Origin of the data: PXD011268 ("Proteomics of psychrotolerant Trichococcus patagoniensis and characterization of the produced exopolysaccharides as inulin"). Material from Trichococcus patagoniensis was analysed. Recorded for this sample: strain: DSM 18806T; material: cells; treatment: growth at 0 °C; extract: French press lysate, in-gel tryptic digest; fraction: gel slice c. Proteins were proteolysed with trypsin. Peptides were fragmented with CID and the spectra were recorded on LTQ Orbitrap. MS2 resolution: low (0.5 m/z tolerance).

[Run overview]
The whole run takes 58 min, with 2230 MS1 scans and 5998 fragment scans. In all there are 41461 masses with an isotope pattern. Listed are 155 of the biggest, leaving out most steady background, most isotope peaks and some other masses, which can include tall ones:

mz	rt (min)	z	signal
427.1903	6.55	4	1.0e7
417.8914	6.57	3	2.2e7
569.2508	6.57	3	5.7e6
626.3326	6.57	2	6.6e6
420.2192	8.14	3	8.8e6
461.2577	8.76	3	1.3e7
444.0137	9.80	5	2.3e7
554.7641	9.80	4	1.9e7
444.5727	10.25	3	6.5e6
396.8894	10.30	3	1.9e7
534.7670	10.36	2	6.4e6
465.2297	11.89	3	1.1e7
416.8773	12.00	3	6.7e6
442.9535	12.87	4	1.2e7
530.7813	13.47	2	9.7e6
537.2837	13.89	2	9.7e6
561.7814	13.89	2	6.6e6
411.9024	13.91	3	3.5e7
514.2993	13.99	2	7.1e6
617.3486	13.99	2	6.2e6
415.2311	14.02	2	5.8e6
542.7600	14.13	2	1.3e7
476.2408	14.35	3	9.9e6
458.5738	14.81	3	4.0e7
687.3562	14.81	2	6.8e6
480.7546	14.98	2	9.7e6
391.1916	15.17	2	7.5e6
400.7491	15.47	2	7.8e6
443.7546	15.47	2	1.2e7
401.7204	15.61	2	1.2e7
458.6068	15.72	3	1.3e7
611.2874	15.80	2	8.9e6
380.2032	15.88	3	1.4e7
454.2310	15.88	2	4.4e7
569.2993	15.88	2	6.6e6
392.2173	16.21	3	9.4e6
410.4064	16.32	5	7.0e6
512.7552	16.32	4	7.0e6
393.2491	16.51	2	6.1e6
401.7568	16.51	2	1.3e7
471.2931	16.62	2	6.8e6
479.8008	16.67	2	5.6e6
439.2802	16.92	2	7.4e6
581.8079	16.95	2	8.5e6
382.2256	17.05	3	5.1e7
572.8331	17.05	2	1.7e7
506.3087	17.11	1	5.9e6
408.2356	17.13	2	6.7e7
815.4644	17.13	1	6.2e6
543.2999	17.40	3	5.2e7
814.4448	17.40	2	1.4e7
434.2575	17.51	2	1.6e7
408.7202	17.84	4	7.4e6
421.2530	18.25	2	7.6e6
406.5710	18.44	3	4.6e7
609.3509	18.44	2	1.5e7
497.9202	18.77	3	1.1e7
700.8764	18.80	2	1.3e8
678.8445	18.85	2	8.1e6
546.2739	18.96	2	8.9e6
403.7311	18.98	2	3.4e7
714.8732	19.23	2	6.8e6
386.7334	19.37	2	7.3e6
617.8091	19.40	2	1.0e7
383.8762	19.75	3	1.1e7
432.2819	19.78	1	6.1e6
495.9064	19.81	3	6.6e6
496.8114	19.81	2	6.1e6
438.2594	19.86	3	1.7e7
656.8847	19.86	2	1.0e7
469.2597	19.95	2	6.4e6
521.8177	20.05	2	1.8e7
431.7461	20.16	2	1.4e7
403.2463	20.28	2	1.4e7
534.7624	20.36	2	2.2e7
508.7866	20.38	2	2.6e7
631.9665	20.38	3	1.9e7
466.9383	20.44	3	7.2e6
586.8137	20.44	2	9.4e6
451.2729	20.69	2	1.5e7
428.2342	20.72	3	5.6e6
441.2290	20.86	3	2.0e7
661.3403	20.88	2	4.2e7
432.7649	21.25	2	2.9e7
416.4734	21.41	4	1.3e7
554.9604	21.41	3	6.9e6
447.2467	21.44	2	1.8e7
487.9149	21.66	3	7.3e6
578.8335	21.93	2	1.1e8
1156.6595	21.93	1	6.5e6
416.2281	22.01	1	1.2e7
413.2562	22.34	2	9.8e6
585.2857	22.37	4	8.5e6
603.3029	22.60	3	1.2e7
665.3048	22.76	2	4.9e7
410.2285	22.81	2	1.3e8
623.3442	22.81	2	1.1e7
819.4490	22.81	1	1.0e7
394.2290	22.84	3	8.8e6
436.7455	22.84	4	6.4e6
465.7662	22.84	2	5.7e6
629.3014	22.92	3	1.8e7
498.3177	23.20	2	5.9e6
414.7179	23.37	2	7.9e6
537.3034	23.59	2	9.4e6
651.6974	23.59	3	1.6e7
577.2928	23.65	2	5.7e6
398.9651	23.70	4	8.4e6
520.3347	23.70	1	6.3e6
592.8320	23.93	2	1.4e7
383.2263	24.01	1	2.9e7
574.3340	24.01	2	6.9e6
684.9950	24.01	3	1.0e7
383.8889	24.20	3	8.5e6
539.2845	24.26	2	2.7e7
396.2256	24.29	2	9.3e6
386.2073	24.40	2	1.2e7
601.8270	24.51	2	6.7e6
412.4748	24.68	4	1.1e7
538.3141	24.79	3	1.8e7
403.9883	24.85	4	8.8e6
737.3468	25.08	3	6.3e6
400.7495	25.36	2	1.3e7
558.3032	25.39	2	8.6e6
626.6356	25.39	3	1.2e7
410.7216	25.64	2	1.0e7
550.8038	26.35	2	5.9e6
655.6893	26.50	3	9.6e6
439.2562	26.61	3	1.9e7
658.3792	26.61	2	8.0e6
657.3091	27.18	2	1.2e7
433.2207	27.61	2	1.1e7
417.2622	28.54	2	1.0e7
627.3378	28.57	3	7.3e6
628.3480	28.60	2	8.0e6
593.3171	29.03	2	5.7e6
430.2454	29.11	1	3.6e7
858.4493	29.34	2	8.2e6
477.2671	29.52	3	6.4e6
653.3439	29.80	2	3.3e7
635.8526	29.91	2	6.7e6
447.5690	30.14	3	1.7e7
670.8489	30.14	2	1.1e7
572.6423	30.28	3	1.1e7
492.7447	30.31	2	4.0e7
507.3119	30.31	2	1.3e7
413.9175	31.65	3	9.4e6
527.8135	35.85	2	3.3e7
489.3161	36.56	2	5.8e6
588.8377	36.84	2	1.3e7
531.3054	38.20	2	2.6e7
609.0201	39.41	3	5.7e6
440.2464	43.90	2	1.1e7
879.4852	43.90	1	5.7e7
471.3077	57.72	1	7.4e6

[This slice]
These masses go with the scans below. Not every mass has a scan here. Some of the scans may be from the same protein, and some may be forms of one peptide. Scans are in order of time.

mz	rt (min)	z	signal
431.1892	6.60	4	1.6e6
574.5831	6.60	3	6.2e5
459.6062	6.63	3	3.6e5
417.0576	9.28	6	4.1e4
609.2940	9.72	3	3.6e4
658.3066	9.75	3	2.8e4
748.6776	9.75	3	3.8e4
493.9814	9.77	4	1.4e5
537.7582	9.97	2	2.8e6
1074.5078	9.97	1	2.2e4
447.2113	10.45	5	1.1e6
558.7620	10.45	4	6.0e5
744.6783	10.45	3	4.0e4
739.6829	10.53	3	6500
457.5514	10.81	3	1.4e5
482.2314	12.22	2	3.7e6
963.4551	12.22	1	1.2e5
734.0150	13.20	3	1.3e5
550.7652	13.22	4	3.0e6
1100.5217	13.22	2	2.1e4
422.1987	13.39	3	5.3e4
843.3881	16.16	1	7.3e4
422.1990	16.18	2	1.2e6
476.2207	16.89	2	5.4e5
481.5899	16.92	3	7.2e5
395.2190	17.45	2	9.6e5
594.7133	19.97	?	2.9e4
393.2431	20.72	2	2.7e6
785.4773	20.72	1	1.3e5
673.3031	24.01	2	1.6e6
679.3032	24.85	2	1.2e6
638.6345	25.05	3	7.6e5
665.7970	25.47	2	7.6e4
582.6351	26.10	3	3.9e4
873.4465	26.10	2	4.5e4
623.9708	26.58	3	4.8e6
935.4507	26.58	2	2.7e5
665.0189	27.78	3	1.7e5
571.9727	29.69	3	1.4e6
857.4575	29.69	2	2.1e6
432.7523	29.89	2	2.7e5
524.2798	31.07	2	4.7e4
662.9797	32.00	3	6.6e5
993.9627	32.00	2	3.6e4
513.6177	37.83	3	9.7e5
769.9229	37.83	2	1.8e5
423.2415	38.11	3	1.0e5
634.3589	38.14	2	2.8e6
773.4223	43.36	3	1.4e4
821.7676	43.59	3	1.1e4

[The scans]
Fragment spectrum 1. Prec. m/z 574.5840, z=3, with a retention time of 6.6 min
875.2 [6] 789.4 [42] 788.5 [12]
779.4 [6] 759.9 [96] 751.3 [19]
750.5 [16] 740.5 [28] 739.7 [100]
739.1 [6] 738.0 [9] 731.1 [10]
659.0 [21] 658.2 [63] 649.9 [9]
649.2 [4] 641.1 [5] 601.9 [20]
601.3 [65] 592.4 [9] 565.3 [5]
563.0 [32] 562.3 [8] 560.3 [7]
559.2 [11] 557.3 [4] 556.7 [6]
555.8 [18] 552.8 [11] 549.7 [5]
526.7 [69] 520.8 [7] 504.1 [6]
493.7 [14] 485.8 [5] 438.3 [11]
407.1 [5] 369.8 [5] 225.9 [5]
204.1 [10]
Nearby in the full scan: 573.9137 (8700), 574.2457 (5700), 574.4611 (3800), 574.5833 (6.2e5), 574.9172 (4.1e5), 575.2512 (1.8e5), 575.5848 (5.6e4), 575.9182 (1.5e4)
Putative peptide: GSVM[Dioxidation]NPNDHPHGGGEGK [very likely]
From: Large ribosomal subunit protein uL2 (rplB, A0A2T5IPC1)
Peak labels:
y14++ 739.7
b15++ 759.9
y15+++ 526.7
y12++ 601.3
y13++ 658.2
y15++ 789.4
b15-H2O++ 750.5
y14+++ 493.7
b16++ 788.5
y11++ 552.8
y9++ 438.3
y14-NH3++ or y14-H2O++ 731.1
y2 or b4++ 204.1
y8 738.0
b5 520.8
y6 504.1
y9 875.2
b3-H2O 225.9
y7 641.1
y8++ 369.8
y13-H2O++ 649.2

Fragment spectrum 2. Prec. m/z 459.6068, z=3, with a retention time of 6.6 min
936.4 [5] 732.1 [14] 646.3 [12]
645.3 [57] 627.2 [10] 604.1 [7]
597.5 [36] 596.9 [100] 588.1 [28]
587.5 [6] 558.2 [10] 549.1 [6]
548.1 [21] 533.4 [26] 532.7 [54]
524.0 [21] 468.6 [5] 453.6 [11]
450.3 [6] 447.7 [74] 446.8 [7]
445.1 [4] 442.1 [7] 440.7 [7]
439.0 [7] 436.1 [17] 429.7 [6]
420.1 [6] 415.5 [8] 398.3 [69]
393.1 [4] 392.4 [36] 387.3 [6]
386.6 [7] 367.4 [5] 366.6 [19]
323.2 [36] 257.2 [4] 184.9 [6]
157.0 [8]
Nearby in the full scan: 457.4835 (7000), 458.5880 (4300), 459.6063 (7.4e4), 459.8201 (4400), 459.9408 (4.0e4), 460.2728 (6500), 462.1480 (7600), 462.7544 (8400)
Putative peptide: AIKKYKPTTNGR [near certain]
From: Large ribosomal subunit protein uL2 (rplB, A0A2T5IPC1)
Peak labels:
y10++ 596.9
y10+++ 398.3
y6 645.3
y9++ 532.7
y6++ 323.2
y10-H2O++ or y10-NH3++ 588.1
y5 548.1
y9-H2O++ or y9-NH3++ 524.0
b6++ 366.6
y11+++ 436.1
b6 732.1
y6 iso1 646.3
precursor-H2O+++ 453.6
y6-H2O 627.2
b7++ 415.5
b5 604.1
y7++ 387.3
y5 iso1 549.1
b2 184.9
y8 936.4
y8++ 468.6

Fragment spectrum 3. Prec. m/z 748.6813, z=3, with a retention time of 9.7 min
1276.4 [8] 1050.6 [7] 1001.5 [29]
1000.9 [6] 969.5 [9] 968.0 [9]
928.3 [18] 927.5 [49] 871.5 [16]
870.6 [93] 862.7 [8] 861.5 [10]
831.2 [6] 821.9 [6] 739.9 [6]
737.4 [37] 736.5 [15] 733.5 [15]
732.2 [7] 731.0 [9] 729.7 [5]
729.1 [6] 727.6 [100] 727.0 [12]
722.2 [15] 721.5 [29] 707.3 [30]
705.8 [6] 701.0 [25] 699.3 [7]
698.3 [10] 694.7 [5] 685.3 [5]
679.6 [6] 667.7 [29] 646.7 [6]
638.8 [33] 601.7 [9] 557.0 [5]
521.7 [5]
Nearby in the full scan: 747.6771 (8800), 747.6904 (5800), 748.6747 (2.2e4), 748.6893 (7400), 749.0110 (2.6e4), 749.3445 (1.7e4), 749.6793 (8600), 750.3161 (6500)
Against scan 1, this peptide measures about 522.29 Da heavier. Moved by the same mass, divided by the ion's charge: scan 1's y14++ to 1000.9 (y19++ here), y14+++ to 667.7 (y19+++ here), y15++ to 1050.6 (y20++ here).
Putative peptide: GSVM[Oxidation]NPNDHPHGGGEGKS[Formyl]PIGR [likely]
From: Large ribosomal subunit protein uL2 (rplB, A0A2T5IPC1), if the peptide is right
Peak labels:
y17++ 870.6
y18++ 927.5
y13++ 638.8
y14++ 707.3
y19+++ 667.7
y17-H2O++ 861.5
y14-H2O++ or b7-H2O 698.3
b11++ or b18+++ 601.7
y13 1276.4
y20++ 1050.6
y19++ 1000.9
b8 831.2
y16++ 821.9
y5 557.0
y6 685.3
y21+++ 729.7
y11++ 521.7

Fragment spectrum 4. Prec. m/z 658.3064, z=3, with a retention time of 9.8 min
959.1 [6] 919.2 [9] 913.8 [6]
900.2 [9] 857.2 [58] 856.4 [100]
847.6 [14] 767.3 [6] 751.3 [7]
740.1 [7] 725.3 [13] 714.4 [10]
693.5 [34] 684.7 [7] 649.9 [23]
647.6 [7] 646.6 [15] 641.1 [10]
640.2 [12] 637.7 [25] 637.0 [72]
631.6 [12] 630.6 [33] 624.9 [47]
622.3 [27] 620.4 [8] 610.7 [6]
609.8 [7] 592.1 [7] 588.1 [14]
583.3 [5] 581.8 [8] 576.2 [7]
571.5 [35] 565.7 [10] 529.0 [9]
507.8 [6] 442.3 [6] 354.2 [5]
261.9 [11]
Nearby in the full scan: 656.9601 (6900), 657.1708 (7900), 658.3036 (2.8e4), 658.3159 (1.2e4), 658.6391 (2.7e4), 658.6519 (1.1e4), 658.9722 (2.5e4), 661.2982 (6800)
Putative peptide: M[Oxidation]NPNDHPHGGGEGKSPIGR [near certain]
From: Large ribosomal subunit protein uL2 (rplB, A0A2T5IPC1)
Peak labels:
y17++ 856.4
y13++ 624.9
y17+++ 571.5
y14++ 693.5
b12++ 630.6
b13-H2O++ 649.9
b5 588.1
b6 725.3
y6-NH3 640.2
b2 261.9
y7 714.4
b11++ 565.7
y5 529.0
y9 or b18++ 900.2
y12++ 576.2
y11++ 507.8
b8 959.1

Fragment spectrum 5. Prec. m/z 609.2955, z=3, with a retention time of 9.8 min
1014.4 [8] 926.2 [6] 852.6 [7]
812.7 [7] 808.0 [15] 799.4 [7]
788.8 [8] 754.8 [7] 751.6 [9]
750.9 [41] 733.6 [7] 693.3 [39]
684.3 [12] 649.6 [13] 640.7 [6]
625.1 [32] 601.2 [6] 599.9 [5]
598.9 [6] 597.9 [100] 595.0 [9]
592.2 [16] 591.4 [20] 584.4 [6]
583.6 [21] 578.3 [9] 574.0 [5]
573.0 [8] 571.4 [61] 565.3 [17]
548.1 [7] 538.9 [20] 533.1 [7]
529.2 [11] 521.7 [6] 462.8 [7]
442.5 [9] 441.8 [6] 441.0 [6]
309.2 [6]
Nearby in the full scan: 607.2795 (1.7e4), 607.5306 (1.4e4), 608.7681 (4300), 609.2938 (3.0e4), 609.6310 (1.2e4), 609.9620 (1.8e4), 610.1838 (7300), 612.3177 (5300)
Compared with scan 4, the neutral mass is about 147.03 Da lighter. The two peak together, so the shorter may have broken off the longer in the ion source. Recurring here: that scan's y5, y13++ and y17+++. Moved by the same mass: scan 4's b5 to 441.0 (b4 here), b6 to 578.3 (b5 here).
Putative peptide: NPNDHPHGGGEGKSPIGR [very likely]
From: Large ribosomal subunit protein uL2 (rplB, A0A2T5IPC1)
Peak labels:
y17+++ 571.4
y15++ 750.9
y14++ or b14++ 693.3
y13++ 625.1
y16++ 808.0
b13++ 649.6
y5 529.2
y4 or y9-NH3++ 442.5
b5 578.3
y11 1014.4
b3-NH3 309.2
y9-H2O++ 441.8
b4 441.0

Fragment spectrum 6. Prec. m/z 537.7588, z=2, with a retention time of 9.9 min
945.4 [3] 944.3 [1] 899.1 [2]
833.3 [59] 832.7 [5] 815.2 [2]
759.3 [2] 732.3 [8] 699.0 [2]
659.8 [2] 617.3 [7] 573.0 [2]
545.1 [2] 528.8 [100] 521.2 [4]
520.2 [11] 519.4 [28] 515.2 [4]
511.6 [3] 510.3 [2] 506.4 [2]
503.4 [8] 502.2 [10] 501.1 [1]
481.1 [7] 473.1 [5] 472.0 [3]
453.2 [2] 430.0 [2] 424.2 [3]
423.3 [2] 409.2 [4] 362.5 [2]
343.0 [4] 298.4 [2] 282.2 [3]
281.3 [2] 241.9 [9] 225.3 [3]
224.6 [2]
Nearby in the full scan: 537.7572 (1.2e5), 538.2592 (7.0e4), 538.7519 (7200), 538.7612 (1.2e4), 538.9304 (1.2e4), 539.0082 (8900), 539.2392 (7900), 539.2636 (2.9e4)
Putative peptide: IQTDDPTER [near certain]
From: Uncharacterized protein (C8U37_10199, A0A2T5IR23)
Peak labels:
precursor-H2O++ 528.8
y7 833.3
y4 502.2
b2 241.9
y6 732.3
y5 617.3
y8++ 481.1
b3 343.0
b5 573.0

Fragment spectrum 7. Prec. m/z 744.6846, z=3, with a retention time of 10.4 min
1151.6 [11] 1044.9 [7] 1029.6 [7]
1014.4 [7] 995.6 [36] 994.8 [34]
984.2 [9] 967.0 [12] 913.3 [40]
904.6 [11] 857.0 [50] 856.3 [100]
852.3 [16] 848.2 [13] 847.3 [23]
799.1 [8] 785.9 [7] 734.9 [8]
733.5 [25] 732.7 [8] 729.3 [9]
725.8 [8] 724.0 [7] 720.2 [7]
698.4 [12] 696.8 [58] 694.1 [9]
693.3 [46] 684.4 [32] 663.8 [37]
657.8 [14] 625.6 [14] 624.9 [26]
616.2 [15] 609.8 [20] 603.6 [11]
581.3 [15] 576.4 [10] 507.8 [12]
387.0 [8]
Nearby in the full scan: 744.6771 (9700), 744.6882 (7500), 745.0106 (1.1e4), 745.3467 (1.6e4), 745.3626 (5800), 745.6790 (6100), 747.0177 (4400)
Relative to scan 1, the neutral mass is about 510.30 Da heavier. Shifted by that mass, divided by the ion's charge: scan 1's y6 to 1014.4 (y11 here), y7 to 1151.6 (y12 here), y8++ to 624.9 (y13++ here), y9++ to 693.3 (y14++ here), y12++ to 856.3 (y17++ here).
Putative peptide: GSVM[Dioxidation]NPNDHPHGGGEGKSPIGR [very likely]
From: Large ribosomal subunit protein uL2 (rplB, A0A2T5IPC1)
Peak labels:
y17++ 856.3
y20+++ 696.8
y14++ 693.3
y18++ 913.3
y19+++ 663.8
y19++ 994.8
y13++ 624.9
b8 847.3
b11++ 609.8
b17++ 852.3
b13-H2O++ or y19-H2O+++ 657.8
b8 iso1 848.2
y11++ 507.8
y18-H2O++ 904.6
y12 1151.6
y12++ 576.4
b9 984.2
y16-H2O++ 799.1
y21+++ 725.8
y20++ 1044.9
b21++ 1029.6
y11 1014.4

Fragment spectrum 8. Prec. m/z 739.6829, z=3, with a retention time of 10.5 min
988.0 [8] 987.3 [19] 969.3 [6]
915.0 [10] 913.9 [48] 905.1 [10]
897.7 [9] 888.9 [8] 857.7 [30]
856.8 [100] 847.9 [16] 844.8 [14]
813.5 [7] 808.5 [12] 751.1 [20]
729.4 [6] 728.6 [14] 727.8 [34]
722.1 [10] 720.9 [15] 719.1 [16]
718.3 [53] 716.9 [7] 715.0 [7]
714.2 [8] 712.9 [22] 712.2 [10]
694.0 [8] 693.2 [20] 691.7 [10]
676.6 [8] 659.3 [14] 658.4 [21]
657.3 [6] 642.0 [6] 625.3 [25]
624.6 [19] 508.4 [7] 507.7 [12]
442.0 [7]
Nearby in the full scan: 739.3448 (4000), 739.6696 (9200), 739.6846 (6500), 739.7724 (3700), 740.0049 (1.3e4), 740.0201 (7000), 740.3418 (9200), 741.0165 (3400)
Against scan 4, this peptide measures about 244.13 Da heavier. The peaks in common include that scan's y11++, y14++ and y17++. Shifted by that mass: scan 4's b6 to 969.3 (b9 here).
Putative peptide: GSVM[Oxidation]NPN[Deamidated]DHPHGGGEGKSPIGR [likely]; or GSVM[Oxidation]N[Deamidated]PNDHPHGGGEGKSPIGR [long shot]
From: Large ribosomal subunit protein uL2 (rplB, A0A2T5IPC1)
Peak labels (best match):
y17++ 856.8
y18++ 913.9
y13++ or b19+++ 625.3
y15++ 751.1
y14++ 693.2
y19++ 987.3
y21+++ 720.9
b17++ 844.8
y16++ 808.5
y11++ 507.7
b9 969.3
y6 657.3

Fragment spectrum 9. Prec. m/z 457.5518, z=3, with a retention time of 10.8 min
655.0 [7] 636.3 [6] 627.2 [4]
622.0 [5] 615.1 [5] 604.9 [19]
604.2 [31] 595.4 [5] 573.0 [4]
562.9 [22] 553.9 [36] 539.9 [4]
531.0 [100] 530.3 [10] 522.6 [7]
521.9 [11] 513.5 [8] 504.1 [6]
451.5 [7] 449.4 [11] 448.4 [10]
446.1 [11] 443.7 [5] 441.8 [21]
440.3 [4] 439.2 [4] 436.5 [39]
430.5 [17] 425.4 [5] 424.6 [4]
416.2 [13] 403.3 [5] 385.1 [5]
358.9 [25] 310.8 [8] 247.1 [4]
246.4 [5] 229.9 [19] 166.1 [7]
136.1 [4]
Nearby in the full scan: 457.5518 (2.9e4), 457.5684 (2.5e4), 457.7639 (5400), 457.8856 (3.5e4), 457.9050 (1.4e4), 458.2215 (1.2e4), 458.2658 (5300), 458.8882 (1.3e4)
Putative peptide: YM[Oxidation]NDDTQKLAR [near certain]
From: Phosphoserine phosphatase (C8U37_11423, A0A2T5IHH9)
Peak labels:
y9++ 531.0
b9-H2O++ 553.9
y10++ 604.2
y3 or y6++ 358.9
b9++ 562.9
y7++ 416.2
b2 310.8
b5 655.0
y5 615.1
b4 539.9

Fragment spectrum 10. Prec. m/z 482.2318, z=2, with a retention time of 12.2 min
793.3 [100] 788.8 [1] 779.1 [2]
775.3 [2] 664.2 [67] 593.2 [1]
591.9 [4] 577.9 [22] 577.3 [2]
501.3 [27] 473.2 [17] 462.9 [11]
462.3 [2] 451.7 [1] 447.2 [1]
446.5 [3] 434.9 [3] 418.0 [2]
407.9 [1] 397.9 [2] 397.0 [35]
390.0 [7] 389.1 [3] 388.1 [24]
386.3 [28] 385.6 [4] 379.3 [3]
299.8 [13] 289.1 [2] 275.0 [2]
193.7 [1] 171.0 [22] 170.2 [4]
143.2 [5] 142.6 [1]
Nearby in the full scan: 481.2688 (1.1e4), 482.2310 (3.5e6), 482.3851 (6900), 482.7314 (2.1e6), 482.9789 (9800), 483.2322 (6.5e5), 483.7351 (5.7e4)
Putative peptide: AVEYDPNR [near certain]
From: Large ribosomal subunit protein uL2 (rplB, A0A2T5IPC1)
Peak labels:
y6 793.3
y5 664.2
y6++ 397.0
y3 386.3
y4 501.3
y6-H2O++ 388.1
b2 171.0
b5 577.9
precursor-H2O++ 473.2
b3 299.8
b4 462.9
a2 143.2
y7++ 446.5

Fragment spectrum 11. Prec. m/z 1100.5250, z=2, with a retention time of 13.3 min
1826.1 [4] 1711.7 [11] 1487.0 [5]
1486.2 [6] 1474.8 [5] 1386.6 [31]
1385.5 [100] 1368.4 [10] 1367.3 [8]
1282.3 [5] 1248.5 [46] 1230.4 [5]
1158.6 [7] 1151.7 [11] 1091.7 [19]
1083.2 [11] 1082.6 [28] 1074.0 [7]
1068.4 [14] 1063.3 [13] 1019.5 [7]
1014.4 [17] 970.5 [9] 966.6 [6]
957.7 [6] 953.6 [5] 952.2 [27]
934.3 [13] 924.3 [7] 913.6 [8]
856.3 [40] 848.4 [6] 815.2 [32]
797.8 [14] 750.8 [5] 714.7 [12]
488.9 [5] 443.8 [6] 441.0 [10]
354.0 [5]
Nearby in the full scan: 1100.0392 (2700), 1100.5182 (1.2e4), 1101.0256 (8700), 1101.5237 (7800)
Relative to scan 7, this peptide measures about 32.00 Da lighter. Shared peaks include scan 7's y11, y12, y17++ and y18++. Moved by the same mass: scan 7's b8 to 815.2, b9 to 952.2.
Putative peptide: GSVMNPNDHPHGGGEGKSPIGR [very likely]
From: Large ribosomal subunit protein uL2 (rplB, A0A2T5IPC1)
Peak labels:
y14 1385.5
y13 1248.5
y17++ 856.3
b8 815.2
y14 iso1 1386.6
b9 952.2
precursor-H2O++ 1091.7
y11 1014.4
b9-H2O 934.3
y17 1711.7
y12 1151.7
y18++ 913.6
y20-H2O++ 1019.5
a9 924.3
a11 1158.6
y13-H2O 1230.4
b5 488.9
b13-H2O 1282.3
y15++ 750.8

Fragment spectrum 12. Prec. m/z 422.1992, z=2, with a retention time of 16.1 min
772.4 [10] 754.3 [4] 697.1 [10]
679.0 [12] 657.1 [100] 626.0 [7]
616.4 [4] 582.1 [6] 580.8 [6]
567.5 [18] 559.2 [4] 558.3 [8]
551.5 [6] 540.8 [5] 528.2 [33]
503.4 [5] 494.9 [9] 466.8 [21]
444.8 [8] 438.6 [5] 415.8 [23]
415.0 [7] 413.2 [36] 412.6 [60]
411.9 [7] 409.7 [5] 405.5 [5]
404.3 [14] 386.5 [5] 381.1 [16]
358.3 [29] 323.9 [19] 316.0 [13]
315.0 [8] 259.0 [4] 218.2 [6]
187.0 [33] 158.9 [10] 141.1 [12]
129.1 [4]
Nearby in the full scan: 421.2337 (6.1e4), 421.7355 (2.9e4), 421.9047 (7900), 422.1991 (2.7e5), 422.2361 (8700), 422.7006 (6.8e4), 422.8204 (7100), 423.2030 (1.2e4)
Putative peptide: ADEFYAK [near certain]
From: Uncharacterized protein (C8U37_10199, A0A2T5IR23)
Peak labels:
y5 657.1
precursor-H2O++ 413.2
y4 528.2
b2 187.0
y3 381.1
b3 316.0
y6 772.4
a2 158.9
b6 697.1
y2 218.2
y6++ 386.5
y6-H2O 754.3

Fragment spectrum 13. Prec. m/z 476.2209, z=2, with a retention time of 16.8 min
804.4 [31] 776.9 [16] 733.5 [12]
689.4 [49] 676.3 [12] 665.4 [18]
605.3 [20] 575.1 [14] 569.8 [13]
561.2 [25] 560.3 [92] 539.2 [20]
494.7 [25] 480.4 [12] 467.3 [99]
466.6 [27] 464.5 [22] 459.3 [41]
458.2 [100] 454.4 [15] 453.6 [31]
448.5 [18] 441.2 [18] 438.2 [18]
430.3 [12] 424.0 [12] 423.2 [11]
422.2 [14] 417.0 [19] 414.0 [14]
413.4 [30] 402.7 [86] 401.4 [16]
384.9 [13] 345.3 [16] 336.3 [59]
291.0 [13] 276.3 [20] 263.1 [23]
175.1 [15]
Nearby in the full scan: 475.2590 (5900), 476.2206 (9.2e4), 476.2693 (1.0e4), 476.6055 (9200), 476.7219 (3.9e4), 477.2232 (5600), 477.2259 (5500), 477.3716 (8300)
Putative peptide: FDEFHTR [near certain]
From: ATP-dependent 6-phosphofructokinase (pfkA, A0A2T5ILH8)
Peak labels:
precursor-H2O++ 467.3
y4 560.3
y6++ 402.7
y5 689.4
y6 804.4
y3 413.4
y4 iso1 561.2
b2 263.1
y2 276.3
b4 539.2
y5++ 345.3
y1 175.1
b5 676.3

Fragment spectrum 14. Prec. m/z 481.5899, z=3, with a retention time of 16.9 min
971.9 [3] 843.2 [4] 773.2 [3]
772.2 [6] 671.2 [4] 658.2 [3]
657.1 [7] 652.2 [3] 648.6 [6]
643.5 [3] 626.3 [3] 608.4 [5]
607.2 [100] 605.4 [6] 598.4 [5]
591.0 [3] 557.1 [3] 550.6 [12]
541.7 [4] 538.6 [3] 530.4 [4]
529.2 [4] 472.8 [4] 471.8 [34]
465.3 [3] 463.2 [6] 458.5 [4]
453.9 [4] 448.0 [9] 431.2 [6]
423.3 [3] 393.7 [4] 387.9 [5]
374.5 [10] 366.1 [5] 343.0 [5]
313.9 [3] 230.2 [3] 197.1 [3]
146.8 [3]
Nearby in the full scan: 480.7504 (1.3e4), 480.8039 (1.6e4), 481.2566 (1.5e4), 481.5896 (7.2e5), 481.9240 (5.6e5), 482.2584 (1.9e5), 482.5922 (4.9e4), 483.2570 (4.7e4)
Putative peptide: TKLEKADEFYAK [near certain]
From: Uncharacterized protein (C8U37_10199, A0A2T5IR23)
Peak labels:
y10++ 607.2
y9++ 550.6
y11+++ 448.0
y5 657.1
b11++ 648.6
y6 772.2
b3 343.0
y7 843.2
b7++ 393.7
y6 iso1 773.2
y5 iso1 658.2

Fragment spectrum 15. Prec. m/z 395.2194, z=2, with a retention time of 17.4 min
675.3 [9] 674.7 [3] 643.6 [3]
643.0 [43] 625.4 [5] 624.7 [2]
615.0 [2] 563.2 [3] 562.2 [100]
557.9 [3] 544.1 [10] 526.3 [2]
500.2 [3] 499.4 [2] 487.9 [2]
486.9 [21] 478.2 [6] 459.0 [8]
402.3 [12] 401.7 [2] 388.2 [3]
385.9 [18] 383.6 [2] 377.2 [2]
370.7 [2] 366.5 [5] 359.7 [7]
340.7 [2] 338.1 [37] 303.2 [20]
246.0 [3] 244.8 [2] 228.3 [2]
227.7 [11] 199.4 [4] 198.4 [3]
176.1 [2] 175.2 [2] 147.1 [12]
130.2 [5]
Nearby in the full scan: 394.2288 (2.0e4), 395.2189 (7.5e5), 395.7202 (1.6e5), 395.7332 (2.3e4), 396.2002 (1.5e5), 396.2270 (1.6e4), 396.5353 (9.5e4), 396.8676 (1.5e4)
Putative peptide: GGIC[Carbamidomethyl]VGVK [near certain]
From: ATP-dependent 6-phosphofructokinase (pfkA, A0A2T5ILH8)
Peak labels:
y5 562.2
b7 643.0
y6++ 338.1
y3 303.2
precursor-H2O++ 385.9
y4 402.3
y1 147.1
b6 544.1
y6 675.3
b4 388.2
y2 246.0
y5 iso1 563.2

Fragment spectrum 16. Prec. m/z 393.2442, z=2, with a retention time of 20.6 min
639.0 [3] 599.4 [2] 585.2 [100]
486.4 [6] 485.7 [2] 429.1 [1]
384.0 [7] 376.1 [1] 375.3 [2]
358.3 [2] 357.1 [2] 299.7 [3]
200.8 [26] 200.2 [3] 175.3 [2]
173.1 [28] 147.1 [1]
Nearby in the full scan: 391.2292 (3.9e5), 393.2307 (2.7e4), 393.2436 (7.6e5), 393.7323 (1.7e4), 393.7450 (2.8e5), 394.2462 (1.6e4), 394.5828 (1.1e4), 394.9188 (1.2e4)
Putative peptide: SLVEPIK [near certain]
From: Large ribosomal subunit protein uL2 (rplB, A0A2T5IPC1)
Peak labels:
y5 585.2
a2 173.1
b2 200.8
precursor-H2O++ 384.0
y4 486.4
b6 639.0
y3 357.1
b4 429.1

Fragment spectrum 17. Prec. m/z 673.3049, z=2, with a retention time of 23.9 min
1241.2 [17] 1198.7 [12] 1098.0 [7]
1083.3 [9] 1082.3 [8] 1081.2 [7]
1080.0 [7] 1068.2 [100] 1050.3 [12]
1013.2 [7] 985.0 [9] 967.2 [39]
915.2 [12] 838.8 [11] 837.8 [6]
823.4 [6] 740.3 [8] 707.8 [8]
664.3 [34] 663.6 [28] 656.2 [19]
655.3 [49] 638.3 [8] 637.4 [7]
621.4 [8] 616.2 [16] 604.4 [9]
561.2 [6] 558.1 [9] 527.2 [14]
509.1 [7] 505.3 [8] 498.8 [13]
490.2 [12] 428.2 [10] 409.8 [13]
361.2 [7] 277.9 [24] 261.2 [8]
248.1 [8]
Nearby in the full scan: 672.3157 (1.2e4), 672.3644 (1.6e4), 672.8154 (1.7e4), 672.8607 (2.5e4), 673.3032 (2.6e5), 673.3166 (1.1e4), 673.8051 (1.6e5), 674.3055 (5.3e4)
Putative peptide: NM[Dioxidation]TGSDFAEITK [very likely]
From: Large ribosomal subunit protein uL2 (rplB, A0A2T5IPC1)
Peak labels:
y10 1068.2
y9 967.2
precursor-H2O++ 664.3
b2 277.9
y11++ 616.2
y4 490.2
y10-H2O 1050.3
b9 985.0
y2 248.1
y3 361.2
y7 823.4
y5 561.2

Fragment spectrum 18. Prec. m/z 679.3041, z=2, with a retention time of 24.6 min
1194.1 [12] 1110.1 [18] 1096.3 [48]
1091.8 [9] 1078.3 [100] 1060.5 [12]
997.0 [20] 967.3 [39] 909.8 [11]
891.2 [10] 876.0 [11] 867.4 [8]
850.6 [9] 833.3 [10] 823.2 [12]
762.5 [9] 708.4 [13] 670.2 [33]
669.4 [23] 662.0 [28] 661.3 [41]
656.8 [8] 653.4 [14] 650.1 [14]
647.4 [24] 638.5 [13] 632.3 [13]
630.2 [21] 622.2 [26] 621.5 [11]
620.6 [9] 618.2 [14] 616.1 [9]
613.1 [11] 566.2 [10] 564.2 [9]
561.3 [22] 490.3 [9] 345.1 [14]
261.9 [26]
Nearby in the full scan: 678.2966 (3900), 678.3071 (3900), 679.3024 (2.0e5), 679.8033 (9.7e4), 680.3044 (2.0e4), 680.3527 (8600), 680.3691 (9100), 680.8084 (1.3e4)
Relative to scan 17, this peptide measures about 12.00 Da heavier. Shared peaks include scan 17's y4, y7 and y9. Moved by the same mass, divided by the ion's charge: scan 17's b9 to 997.0, y11++ to 622.2.
Putative peptide: NM[Oxidation]T[Formyl]GSDFAEITK [likely]; or NM[Oxidation]TGS[Formyl]DFAEITK [long shot]
From: Large ribosomal subunit protein uL2 (rplB, A0A2T5IPC1)
Peak labels (best match):
y10-H2O 1078.3
y10 1096.3
y9 967.3
precursor-H2O++ 670.2
y11++ 622.2
b2 261.9
b9 997.0
b6 650.1
y7 823.2
y4 490.3

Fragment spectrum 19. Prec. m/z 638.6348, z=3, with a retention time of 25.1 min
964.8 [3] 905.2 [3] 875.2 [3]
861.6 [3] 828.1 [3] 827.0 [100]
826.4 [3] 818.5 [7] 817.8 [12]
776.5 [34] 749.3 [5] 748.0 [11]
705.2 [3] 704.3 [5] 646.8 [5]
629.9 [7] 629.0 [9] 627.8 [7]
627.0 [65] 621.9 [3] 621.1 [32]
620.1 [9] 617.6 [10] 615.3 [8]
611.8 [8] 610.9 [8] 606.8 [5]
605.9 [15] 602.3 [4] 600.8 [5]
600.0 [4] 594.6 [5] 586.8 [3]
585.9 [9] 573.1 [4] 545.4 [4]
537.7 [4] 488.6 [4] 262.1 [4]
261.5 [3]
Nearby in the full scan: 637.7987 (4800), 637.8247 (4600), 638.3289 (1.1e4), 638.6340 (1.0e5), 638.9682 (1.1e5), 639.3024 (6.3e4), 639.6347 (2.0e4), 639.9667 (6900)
Putative peptide: NM[Oxidation]TGSDFAEIT[Formyl]KTTPEK [long shot]; or NM[Oxidation]TGSDFAEITKT[Formyl]TPEK [long shot]; or NM[Oxidation]TGSDFAEITKTT[Formyl]PEK [long shot]
From: Large ribosomal subunit protein uL2 (rplB, A0A2T5IPC1), if the peptide is right
Peak labels (best match):
y15++ 827.0
y14++ 776.5
y15-H2O++ 817.8
y13++ 748.0
y12++ 704.3
y11++ 646.8
b2 262.1

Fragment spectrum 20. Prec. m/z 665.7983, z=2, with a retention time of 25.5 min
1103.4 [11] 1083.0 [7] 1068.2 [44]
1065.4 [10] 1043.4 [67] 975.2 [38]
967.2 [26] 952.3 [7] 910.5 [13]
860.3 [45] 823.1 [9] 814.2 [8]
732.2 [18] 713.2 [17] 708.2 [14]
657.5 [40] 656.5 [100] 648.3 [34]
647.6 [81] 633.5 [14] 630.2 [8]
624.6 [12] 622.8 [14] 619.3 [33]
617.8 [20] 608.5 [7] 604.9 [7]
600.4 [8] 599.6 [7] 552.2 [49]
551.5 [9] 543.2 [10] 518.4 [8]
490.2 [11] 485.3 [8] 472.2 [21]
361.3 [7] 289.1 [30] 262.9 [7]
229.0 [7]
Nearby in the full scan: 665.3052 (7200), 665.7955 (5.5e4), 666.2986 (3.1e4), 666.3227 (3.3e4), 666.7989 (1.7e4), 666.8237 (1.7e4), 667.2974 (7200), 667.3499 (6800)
Relative to scan 17, the neutral mass is about 15.01 Da lighter. Shared peaks include that scan's y3, y4, y7, y9 and y10. Shifted by that mass, divided by the ion's charge: scan 17's b2 to 262.9, y11++ to 608.5.
Putative peptide: N[Deamidated]M[Oxidation]TGSDFAEITK [near certain]
From: Large ribosomal subunit protein uL2 (rplB, A0A2T5IPC1)
Peak labels:
precursor-H2O++ 656.5
y10 1068.2
y9 967.2
y4-H2O 472.2
b6 622.8
y6 708.2
y8 910.5
y4 490.2
y5-H2O 543.2
b10-H2O 1065.4
y7 823.1
b2 262.9
b10 1083.0
b6-H2O 604.9
y11++ 608.5
b9-H2O 952.3
y3 361.3

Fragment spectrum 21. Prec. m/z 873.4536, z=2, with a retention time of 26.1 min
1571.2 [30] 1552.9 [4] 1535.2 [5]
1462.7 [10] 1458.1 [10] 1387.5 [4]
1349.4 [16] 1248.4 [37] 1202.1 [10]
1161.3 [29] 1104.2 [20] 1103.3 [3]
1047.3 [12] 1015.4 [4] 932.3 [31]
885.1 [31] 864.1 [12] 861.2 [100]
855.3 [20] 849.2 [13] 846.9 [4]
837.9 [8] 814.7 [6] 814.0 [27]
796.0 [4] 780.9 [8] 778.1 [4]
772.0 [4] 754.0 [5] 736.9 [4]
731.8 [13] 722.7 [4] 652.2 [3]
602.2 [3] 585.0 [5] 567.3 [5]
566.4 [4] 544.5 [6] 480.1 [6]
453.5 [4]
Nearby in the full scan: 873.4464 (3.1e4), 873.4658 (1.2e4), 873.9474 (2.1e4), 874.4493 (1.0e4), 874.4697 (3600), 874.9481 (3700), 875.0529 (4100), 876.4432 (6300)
Putative peptide: IAVLTSGGDAPGM[Dioxidation]NAAIR [very likely]
From: ATP-dependent 6-phosphofructokinase (pfkA, A0A2T5ILH8)
Peak labels:
y8 861.2
y13 1248.4
b10 885.1
y9 932.3
y12 1161.3
b9 814.0
y11 1104.2
y14 1349.4
y15++ 731.8
y10 1047.3
precursor-H2O++ 864.1
y15 1462.7
b13 1202.1
b5-H2O 480.1
b6-H2O 567.3
b6 585.0
b15 1387.5
y15-H2O++ 722.7

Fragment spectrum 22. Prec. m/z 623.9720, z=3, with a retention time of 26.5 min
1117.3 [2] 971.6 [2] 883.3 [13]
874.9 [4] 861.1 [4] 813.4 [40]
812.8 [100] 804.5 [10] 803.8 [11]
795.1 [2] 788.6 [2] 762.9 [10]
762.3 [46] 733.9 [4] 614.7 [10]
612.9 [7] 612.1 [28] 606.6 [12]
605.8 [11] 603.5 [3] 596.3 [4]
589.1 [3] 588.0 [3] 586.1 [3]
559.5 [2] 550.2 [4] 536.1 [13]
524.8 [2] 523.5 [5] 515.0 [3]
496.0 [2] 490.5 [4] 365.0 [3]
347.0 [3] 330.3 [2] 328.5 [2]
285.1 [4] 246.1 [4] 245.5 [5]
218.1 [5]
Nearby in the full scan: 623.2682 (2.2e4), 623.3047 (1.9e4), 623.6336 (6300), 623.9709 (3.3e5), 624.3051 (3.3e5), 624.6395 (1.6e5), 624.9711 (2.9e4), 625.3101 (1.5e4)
Putative peptide: NMTGSDFAEITKTTPEK [very likely]
From: Large ribosomal subunit protein uL2 (rplB, A0A2T5IPC1)
Peak labels:
y15++ 812.8
y14++ 762.3
y15-H2O++ 803.8
y7 804.5
a2 218.1
b2 246.1
y13++ 733.9
b3 347.0
y16+++ 586.1
y10++ 559.5
b10-H2O++ 524.8

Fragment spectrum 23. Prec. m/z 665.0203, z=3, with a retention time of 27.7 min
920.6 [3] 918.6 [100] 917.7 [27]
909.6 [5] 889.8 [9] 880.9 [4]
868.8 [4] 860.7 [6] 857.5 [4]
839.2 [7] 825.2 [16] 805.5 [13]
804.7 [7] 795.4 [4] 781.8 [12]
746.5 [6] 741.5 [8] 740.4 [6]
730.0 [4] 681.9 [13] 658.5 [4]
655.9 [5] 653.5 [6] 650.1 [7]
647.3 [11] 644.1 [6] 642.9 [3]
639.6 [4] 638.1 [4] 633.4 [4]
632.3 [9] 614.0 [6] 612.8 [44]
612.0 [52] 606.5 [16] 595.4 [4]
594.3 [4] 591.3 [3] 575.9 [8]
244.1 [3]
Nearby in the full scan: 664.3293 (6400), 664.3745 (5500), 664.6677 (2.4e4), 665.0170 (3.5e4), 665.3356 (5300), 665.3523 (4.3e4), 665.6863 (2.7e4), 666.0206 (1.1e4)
Putative peptide: SAGTS[Formyl]AQVLGQEGKYTLVR [toss-up]; or SAGT[Formyl]SAQVLGQEGKYTLVR [long shot]; or S[Formyl]AGTSAQVLGQEGKYTLVR [long shot]
From: Large ribosomal subunit protein uL2 (rplB, A0A2T5IPC1)
Peak labels (best match):
y17-H2O+++ 606.5
y12++ 681.9
y14++ 781.8
y16++ 889.8
y11++ 632.3
y10++ 575.9
y15++ 839.2
b17++ 860.7

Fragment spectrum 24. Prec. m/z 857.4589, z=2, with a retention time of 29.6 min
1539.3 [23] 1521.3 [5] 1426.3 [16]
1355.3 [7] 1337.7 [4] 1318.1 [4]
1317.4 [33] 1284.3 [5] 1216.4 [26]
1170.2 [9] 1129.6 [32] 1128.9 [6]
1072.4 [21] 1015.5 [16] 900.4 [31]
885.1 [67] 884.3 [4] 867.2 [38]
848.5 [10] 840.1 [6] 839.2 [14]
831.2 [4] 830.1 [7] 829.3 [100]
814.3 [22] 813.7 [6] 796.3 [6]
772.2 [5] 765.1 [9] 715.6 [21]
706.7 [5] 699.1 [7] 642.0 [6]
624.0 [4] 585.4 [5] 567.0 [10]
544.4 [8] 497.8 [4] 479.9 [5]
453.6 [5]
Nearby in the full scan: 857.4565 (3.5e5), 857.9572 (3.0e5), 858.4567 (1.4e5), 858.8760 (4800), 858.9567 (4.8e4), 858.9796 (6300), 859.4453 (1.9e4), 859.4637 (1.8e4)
Relative to scan 21, the neutral mass is about 31.99 Da lighter. Shared peaks include scan 21's b6, b9 and b10. Moved by the same mass: scan 21's b13 to 1170.2, b15 to 1355.3, y8 to 829.3, y9 to 900.4, y10 to 1015.5.
Putative peptide: IAVLTSGGDAPGMNAAIR [near certain]
From: ATP-dependent 6-phosphofructokinase (pfkA, A0A2T5ILH8)
Peak labels:
y8 829.3
b10 885.1
b10-H2O 867.2
y14 1317.4
y12 1129.6
y9 900.4
y13 1216.4
b17 1539.3
b9 814.3
y11 1072.4
y15++ 715.6
y10 1015.5
b16 1426.3
b6-H2O 567.0
precursor-H2O++ 848.5
b13 1170.2
y16++ 765.1
y5 544.4
b15 1355.3
b8 699.1
y8 iso1 830.1
b7 642.0
b9-H2O 796.3
b14 1284.3
y15-H2O++ 706.7
b6 585.4
b7-H2O 624.0

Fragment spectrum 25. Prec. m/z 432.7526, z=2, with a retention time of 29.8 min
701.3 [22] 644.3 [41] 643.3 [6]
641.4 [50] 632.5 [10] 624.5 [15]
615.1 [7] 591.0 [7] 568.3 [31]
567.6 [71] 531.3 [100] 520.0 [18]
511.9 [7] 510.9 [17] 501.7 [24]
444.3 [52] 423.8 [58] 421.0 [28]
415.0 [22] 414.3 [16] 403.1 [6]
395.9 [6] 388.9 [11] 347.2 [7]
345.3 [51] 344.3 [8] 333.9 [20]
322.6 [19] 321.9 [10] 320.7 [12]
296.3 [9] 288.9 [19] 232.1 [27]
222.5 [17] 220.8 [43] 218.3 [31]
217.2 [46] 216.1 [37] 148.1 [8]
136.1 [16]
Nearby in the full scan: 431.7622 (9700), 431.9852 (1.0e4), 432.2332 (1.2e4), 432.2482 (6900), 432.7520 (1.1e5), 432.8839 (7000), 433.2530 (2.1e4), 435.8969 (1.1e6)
Putative peptide: YGLSVLGR [near certain]
From: Selenide, water dikinase (selD, A0A2T5IB92)
Peak labels:
y5 531.3
precursor-H2O++ 423.8
y4 444.3
y3 345.3
b2 220.8
y6 644.3
b4 421.0
y2 232.1
y7 701.3
b3 333.9
y6++ 322.6
b5 520.0
y4++ 222.5
b6-H2O 615.1
b4-H2O 403.1

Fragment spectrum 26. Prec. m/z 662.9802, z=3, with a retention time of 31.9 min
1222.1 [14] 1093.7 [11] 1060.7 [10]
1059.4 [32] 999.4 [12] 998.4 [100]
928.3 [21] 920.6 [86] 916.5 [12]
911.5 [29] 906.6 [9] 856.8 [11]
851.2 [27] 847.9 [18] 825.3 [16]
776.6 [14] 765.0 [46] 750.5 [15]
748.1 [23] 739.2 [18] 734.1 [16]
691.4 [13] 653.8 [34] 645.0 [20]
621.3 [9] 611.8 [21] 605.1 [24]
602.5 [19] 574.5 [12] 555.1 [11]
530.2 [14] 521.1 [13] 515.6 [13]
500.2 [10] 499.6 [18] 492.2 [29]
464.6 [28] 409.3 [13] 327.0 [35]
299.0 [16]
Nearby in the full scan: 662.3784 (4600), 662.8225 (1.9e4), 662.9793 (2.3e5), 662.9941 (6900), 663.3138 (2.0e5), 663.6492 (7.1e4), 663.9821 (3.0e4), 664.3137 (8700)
Putative peptide: TKEELTEDLYC[Carbamidomethyl]IGC[Carbamidomethyl]GAK [near certain]
From: Uncharacterized protein (C8U37_10199, A0A2T5IR23)
Peak labels:
b16++ 920.6
b9 1059.4
y5 492.2
y8++ or b8-H2O++ 464.6
y6 605.1
y7-NH3 or b12++ 748.1
y8 928.3
b10++ 611.8
b12-H2O++ 739.2
b14-H2O++ 847.9
y13++ 750.5
b13++ 776.6
b9++ 530.2
y9++ or b9-H2O++ 521.1
b14++ 856.8

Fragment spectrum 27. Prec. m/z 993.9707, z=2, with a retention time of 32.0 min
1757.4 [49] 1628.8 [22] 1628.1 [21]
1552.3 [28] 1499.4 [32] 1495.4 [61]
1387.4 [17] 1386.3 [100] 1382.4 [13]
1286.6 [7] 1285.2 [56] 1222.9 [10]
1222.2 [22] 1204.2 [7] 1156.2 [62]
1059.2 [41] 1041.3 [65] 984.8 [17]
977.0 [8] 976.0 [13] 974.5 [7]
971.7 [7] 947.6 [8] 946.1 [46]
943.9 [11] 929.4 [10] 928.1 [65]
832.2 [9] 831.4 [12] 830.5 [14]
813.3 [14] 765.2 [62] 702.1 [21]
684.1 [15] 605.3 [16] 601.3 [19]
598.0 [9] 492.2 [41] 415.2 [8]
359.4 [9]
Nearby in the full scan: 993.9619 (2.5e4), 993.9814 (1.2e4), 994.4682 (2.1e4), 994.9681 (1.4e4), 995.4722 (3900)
The same neutral mass as scan 26, at another charge and at about the same time. Recurring here: scan 26's b9, y5, y6 and y8.
Putative peptide: TKEELTEDLYC[Carbamidomethyl]IGC[Carbamidomethyl]GAK [near certain]
From: Uncharacterized protein (C8U37_10199, A0A2T5IR23)
Peak labels:
y12 1386.3
y8 928.1
y9 1041.3
y7 765.2
y10 1156.2
b12 1495.4
y11 1285.2
y15 1757.4
b8 946.1
b9 1059.2
y5 492.2
y13 1499.4
b13 1552.3
b10 1222.2
b6 702.1
b5 601.3
precursor-H2O++ 984.8
y12 iso1 1387.4
y6 605.3
b6-H2O 684.1
b7-H2O 813.3
b11 1382.4
b10-H2O 1204.2

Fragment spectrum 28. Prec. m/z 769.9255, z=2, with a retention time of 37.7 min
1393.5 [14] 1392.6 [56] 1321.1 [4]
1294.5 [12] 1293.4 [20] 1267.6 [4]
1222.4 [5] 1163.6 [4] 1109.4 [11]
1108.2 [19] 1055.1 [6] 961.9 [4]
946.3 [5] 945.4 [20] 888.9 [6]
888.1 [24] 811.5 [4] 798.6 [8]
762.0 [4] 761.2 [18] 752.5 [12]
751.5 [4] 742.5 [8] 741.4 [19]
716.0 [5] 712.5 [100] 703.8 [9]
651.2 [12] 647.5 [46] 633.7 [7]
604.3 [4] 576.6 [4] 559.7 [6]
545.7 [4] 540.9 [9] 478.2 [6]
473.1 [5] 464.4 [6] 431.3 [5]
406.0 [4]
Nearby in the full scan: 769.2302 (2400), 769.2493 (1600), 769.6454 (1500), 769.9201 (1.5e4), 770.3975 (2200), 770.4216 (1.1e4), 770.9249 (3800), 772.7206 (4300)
Putative peptide: DRVLGSIFGYNAVK [near certain]
From: ATP-dependent 6-phosphofructokinase (pfkA, A0A2T5ILH8)
Peak labels:
y13++ 712.5
b13 1392.6
b12++ 647.5
b8 888.1
b12 1293.4
b9 945.4
b7 741.4
b10 1108.2
b13 iso1 1393.5
b12 iso1 1294.5
y6 651.2
b5 540.9
b7 iso1 742.5
b9 iso1 946.3
b11 1222.4
y4 431.3
y12 1267.6

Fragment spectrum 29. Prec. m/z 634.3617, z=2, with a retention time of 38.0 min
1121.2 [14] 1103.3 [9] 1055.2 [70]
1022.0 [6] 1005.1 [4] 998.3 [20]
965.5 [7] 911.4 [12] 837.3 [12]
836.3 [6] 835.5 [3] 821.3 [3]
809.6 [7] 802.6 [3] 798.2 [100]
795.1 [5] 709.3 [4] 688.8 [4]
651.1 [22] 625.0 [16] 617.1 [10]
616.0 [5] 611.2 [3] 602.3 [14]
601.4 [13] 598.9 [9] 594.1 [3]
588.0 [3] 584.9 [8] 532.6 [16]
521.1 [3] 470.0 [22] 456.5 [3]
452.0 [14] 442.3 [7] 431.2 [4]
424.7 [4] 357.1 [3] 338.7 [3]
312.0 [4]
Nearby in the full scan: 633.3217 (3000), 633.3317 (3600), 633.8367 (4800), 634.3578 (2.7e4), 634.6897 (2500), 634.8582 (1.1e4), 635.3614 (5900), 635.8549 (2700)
Relative to scan 28, this peptide measures about 271.13 Da lighter. Recurring here: scan 28's y4 and y6. Shifted by that mass: that scan's b7 to 470.0 (b5 here), b8 to 617.1 (b6 here), b10 to 837.3 (b8 here), b13 to 1121.2 (b11 here).
Putative peptide: VLGSIFGYNAVK [near certain]
From: ATP-dependent 6-phosphofructokinase (pfkA, A0A2T5ILH8)
Peak labels:
y7 798.2
y10 1055.2
b5 470.0
y6 651.1
y9 998.3
precursor-H2O++ 625.0
b11 1121.2
b5-H2O 452.0
b8 837.3
y8 911.4
b6 617.1
b11-H2O 1103.3
y11++ 584.9
y4 431.2
b4 357.1
y5 594.1

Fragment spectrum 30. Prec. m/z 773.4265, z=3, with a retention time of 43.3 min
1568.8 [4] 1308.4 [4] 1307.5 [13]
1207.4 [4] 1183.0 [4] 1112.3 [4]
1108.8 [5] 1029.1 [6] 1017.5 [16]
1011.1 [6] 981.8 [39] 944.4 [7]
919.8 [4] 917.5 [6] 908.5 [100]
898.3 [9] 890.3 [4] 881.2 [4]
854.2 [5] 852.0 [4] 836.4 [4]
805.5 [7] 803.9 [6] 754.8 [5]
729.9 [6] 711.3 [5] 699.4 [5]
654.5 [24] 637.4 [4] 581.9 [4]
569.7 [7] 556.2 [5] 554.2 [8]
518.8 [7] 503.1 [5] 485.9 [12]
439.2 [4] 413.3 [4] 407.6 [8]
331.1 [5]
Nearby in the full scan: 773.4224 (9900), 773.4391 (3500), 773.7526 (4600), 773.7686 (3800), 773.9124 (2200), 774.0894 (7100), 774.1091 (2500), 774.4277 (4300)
Putative peptide: IGNAM[Oxidation]PLANIPVGTVIHNIETK [very likely]
From: Large ribosomal subunit protein uL2 (rplB, A0A2T5IPC1)
Peak labels:
y17++ 908.5
y18++ 981.8
y12++ 654.5
y19++ 1017.5
y12 1307.5
b5-NH3 485.9
b9 898.3
y7 854.2
y10++ 556.2
b5 503.1
y12 iso1 1308.4
y7-H2O 836.4
b9-NH3 881.2
b12 1207.4

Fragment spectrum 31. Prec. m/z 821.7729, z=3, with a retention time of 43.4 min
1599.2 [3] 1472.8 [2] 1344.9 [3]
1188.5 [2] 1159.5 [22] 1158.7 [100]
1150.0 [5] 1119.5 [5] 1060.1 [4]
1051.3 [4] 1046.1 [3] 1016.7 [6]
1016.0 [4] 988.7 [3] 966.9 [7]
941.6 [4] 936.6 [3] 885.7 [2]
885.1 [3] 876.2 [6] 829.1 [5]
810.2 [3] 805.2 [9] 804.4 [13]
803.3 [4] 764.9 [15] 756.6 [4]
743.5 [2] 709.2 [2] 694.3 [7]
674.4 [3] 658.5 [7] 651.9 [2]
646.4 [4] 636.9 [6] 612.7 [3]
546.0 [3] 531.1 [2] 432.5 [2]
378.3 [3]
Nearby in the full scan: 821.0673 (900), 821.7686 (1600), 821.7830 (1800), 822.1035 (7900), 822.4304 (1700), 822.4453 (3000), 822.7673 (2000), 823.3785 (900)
Putative peptide: AVEYDPNRTANIALIQYVDGIK [very likely]
From: Large ribosomal subunit protein uL2 (rplB, A0A2T5IPC1)
Peak labels:
b21++ 1158.7
b14++ 764.9
y7-H2O 804.4
y7-H2O iso1 805.2
b17++ 966.9
y6 694.3
b18++ 1016.7
y10 1119.5
y15-H2O++ 829.1

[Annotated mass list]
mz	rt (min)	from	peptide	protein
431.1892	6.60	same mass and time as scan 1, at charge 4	GSVM[Dioxidation]NPNDHPHGGGEGK	rplB
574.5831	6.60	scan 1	GSVM[Dioxidation]NPNDHPHGGGEGK	rplB
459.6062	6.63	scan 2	AIKKYKPTTNGR	rplB
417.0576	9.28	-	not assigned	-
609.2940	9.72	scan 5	NPNDHPHGGGEGKSPIGR	rplB
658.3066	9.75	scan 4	M[Oxidation]NPNDHPHGGGEGKSPIGR	rplB
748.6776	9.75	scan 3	GSVM[Oxidation]NPNDHPHGGGEGKS[Formyl]PIGR (uncertain)	rplB, if the peptide is right
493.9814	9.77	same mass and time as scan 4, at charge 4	M[Oxidation]NPNDHPHGGGEGKSPIGR	rplB
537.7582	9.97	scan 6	IQTDDPTER	Uncharacterized protein (A0A2T5IR23)
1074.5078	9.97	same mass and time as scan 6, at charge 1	IQTDDPTER	Uncharacterized protein (A0A2T5IR23)
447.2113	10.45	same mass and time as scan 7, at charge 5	GSVM[Dioxidation]NPNDHPHGGGEGKSPIGR	rplB
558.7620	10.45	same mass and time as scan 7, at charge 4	GSVM[Dioxidation]NPNDHPHGGGEGKSPIGR	rplB
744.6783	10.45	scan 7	GSVM[Dioxidation]NPNDHPHGGGEGKSPIGR	rplB
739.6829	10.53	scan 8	GSVM[Oxidation]NPN[Deamidated]DHPHGGGEGKSPIGR (site uncertain)	rplB
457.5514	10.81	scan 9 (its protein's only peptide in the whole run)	YM[Oxidation]NDDTQKLAR	Phosphoserine phosphatase (A0A2T5IHH9) (rests on one peptide)
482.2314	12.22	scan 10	AVEYDPNR	rplB
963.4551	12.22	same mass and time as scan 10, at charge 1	AVEYDPNR	rplB
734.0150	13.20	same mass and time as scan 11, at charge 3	GSVMNPNDHPHGGGEGKSPIGR	rplB
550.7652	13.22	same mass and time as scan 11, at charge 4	GSVMNPNDHPHGGGEGKSPIGR	rplB
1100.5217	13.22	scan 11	GSVMNPNDHPHGGGEGKSPIGR	rplB
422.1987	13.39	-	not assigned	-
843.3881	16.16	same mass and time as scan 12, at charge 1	ADEFYAK	Uncharacterized protein (A0A2T5IR23)
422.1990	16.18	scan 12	ADEFYAK	Uncharacterized protein (A0A2T5IR23)
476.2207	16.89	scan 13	FDEFHTR	pfkA
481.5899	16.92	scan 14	TKLEKADEFYAK	Uncharacterized protein (A0A2T5IR23)
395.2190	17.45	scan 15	GGIC[Carbamidomethyl]VGVK	pfkA
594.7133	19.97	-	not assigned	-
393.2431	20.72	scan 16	SLVEPIK	rplB
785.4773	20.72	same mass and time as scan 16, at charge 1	SLVEPIK	rplB
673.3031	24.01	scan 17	NM[Dioxidation]TGSDFAEITK	rplB
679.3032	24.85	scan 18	NM[Oxidation]T[Formyl]GSDFAEITK (site uncertain)	rplB
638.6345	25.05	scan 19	NM[Oxidation]TGSDFAEIT[Formyl]KTTPEK (only a guess)	rplB, if the peptide is right
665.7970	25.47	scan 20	N[Deamidated]M[Oxidation]TGSDFAEITK	rplB
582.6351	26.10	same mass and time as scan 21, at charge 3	IAVLTSGGDAPGM[Dioxidation]NAAIR	pfkA
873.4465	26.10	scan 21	IAVLTSGGDAPGM[Dioxidation]NAAIR	pfkA
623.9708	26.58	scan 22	NMTGSDFAEITKTTPEK	rplB
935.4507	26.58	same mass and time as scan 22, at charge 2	NMTGSDFAEITKTTPEK	rplB
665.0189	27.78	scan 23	SAGTS[Formyl]AQVLGQEGKYTLVR (site uncertain)	rplB
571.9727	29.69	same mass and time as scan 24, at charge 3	IAVLTSGGDAPGMNAAIR	pfkA
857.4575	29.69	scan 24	IAVLTSGGDAPGMNAAIR	pfkA
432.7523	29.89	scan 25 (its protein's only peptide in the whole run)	YGLSVLGR	selD (rests on one peptide)
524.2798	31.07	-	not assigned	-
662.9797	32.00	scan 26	TKEELTEDLYC[Carbamidomethyl]IGC[Carbamidomethyl]GAK	Uncharacterized protein (A0A2T5IR23)
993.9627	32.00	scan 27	TKEELTEDLYC[Carbamidomethyl]IGC[Carbamidomethyl]GAK	Uncharacterized protein (A0A2T5IR23)
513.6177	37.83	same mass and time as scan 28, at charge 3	DRVLGSIFGYNAVK	pfkA
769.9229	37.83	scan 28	DRVLGSIFGYNAVK	pfkA
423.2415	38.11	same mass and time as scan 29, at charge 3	VLGSIFGYNAVK	pfkA
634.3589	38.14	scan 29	VLGSIFGYNAVK	pfkA
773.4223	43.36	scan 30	IGNAM[Oxidation]PLANIPVGTVIHNIETK	rplB
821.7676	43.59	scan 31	AVEYDPNRTANIALIQYVDGIK	rplB

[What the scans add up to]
- Scans 1, 2, 4, 5, 7, 8, 10, 11, 16, 17, 18, 20, 22, 23, 30 and 31: 12 peptides of Large ribosomal subunit protein uL2 (rplB, A0A2T5IPC1). These scans cover residues 2-13, 15-38, 80-101, 126-147, 157-175 and 222-243 of its 276 residues. Scans 3 and 19 may belong here too.
- Scans 6, 12, 14, 26 and 27: 4 peptides of Uncharacterized protein (C8U37_10199, A0A2T5IR23). These scans cover residues 2-27 and 298-309 of its 375 residues.
- Scans 13, 15, 21, 24, 28 and 29: 5 peptides of ATP-dependent 6-phosphofructokinase (pfkA, A0A2T5ILH8). These scans cover residues 4-21, 237-243, 260-273 and 280-287 of its 320 residues.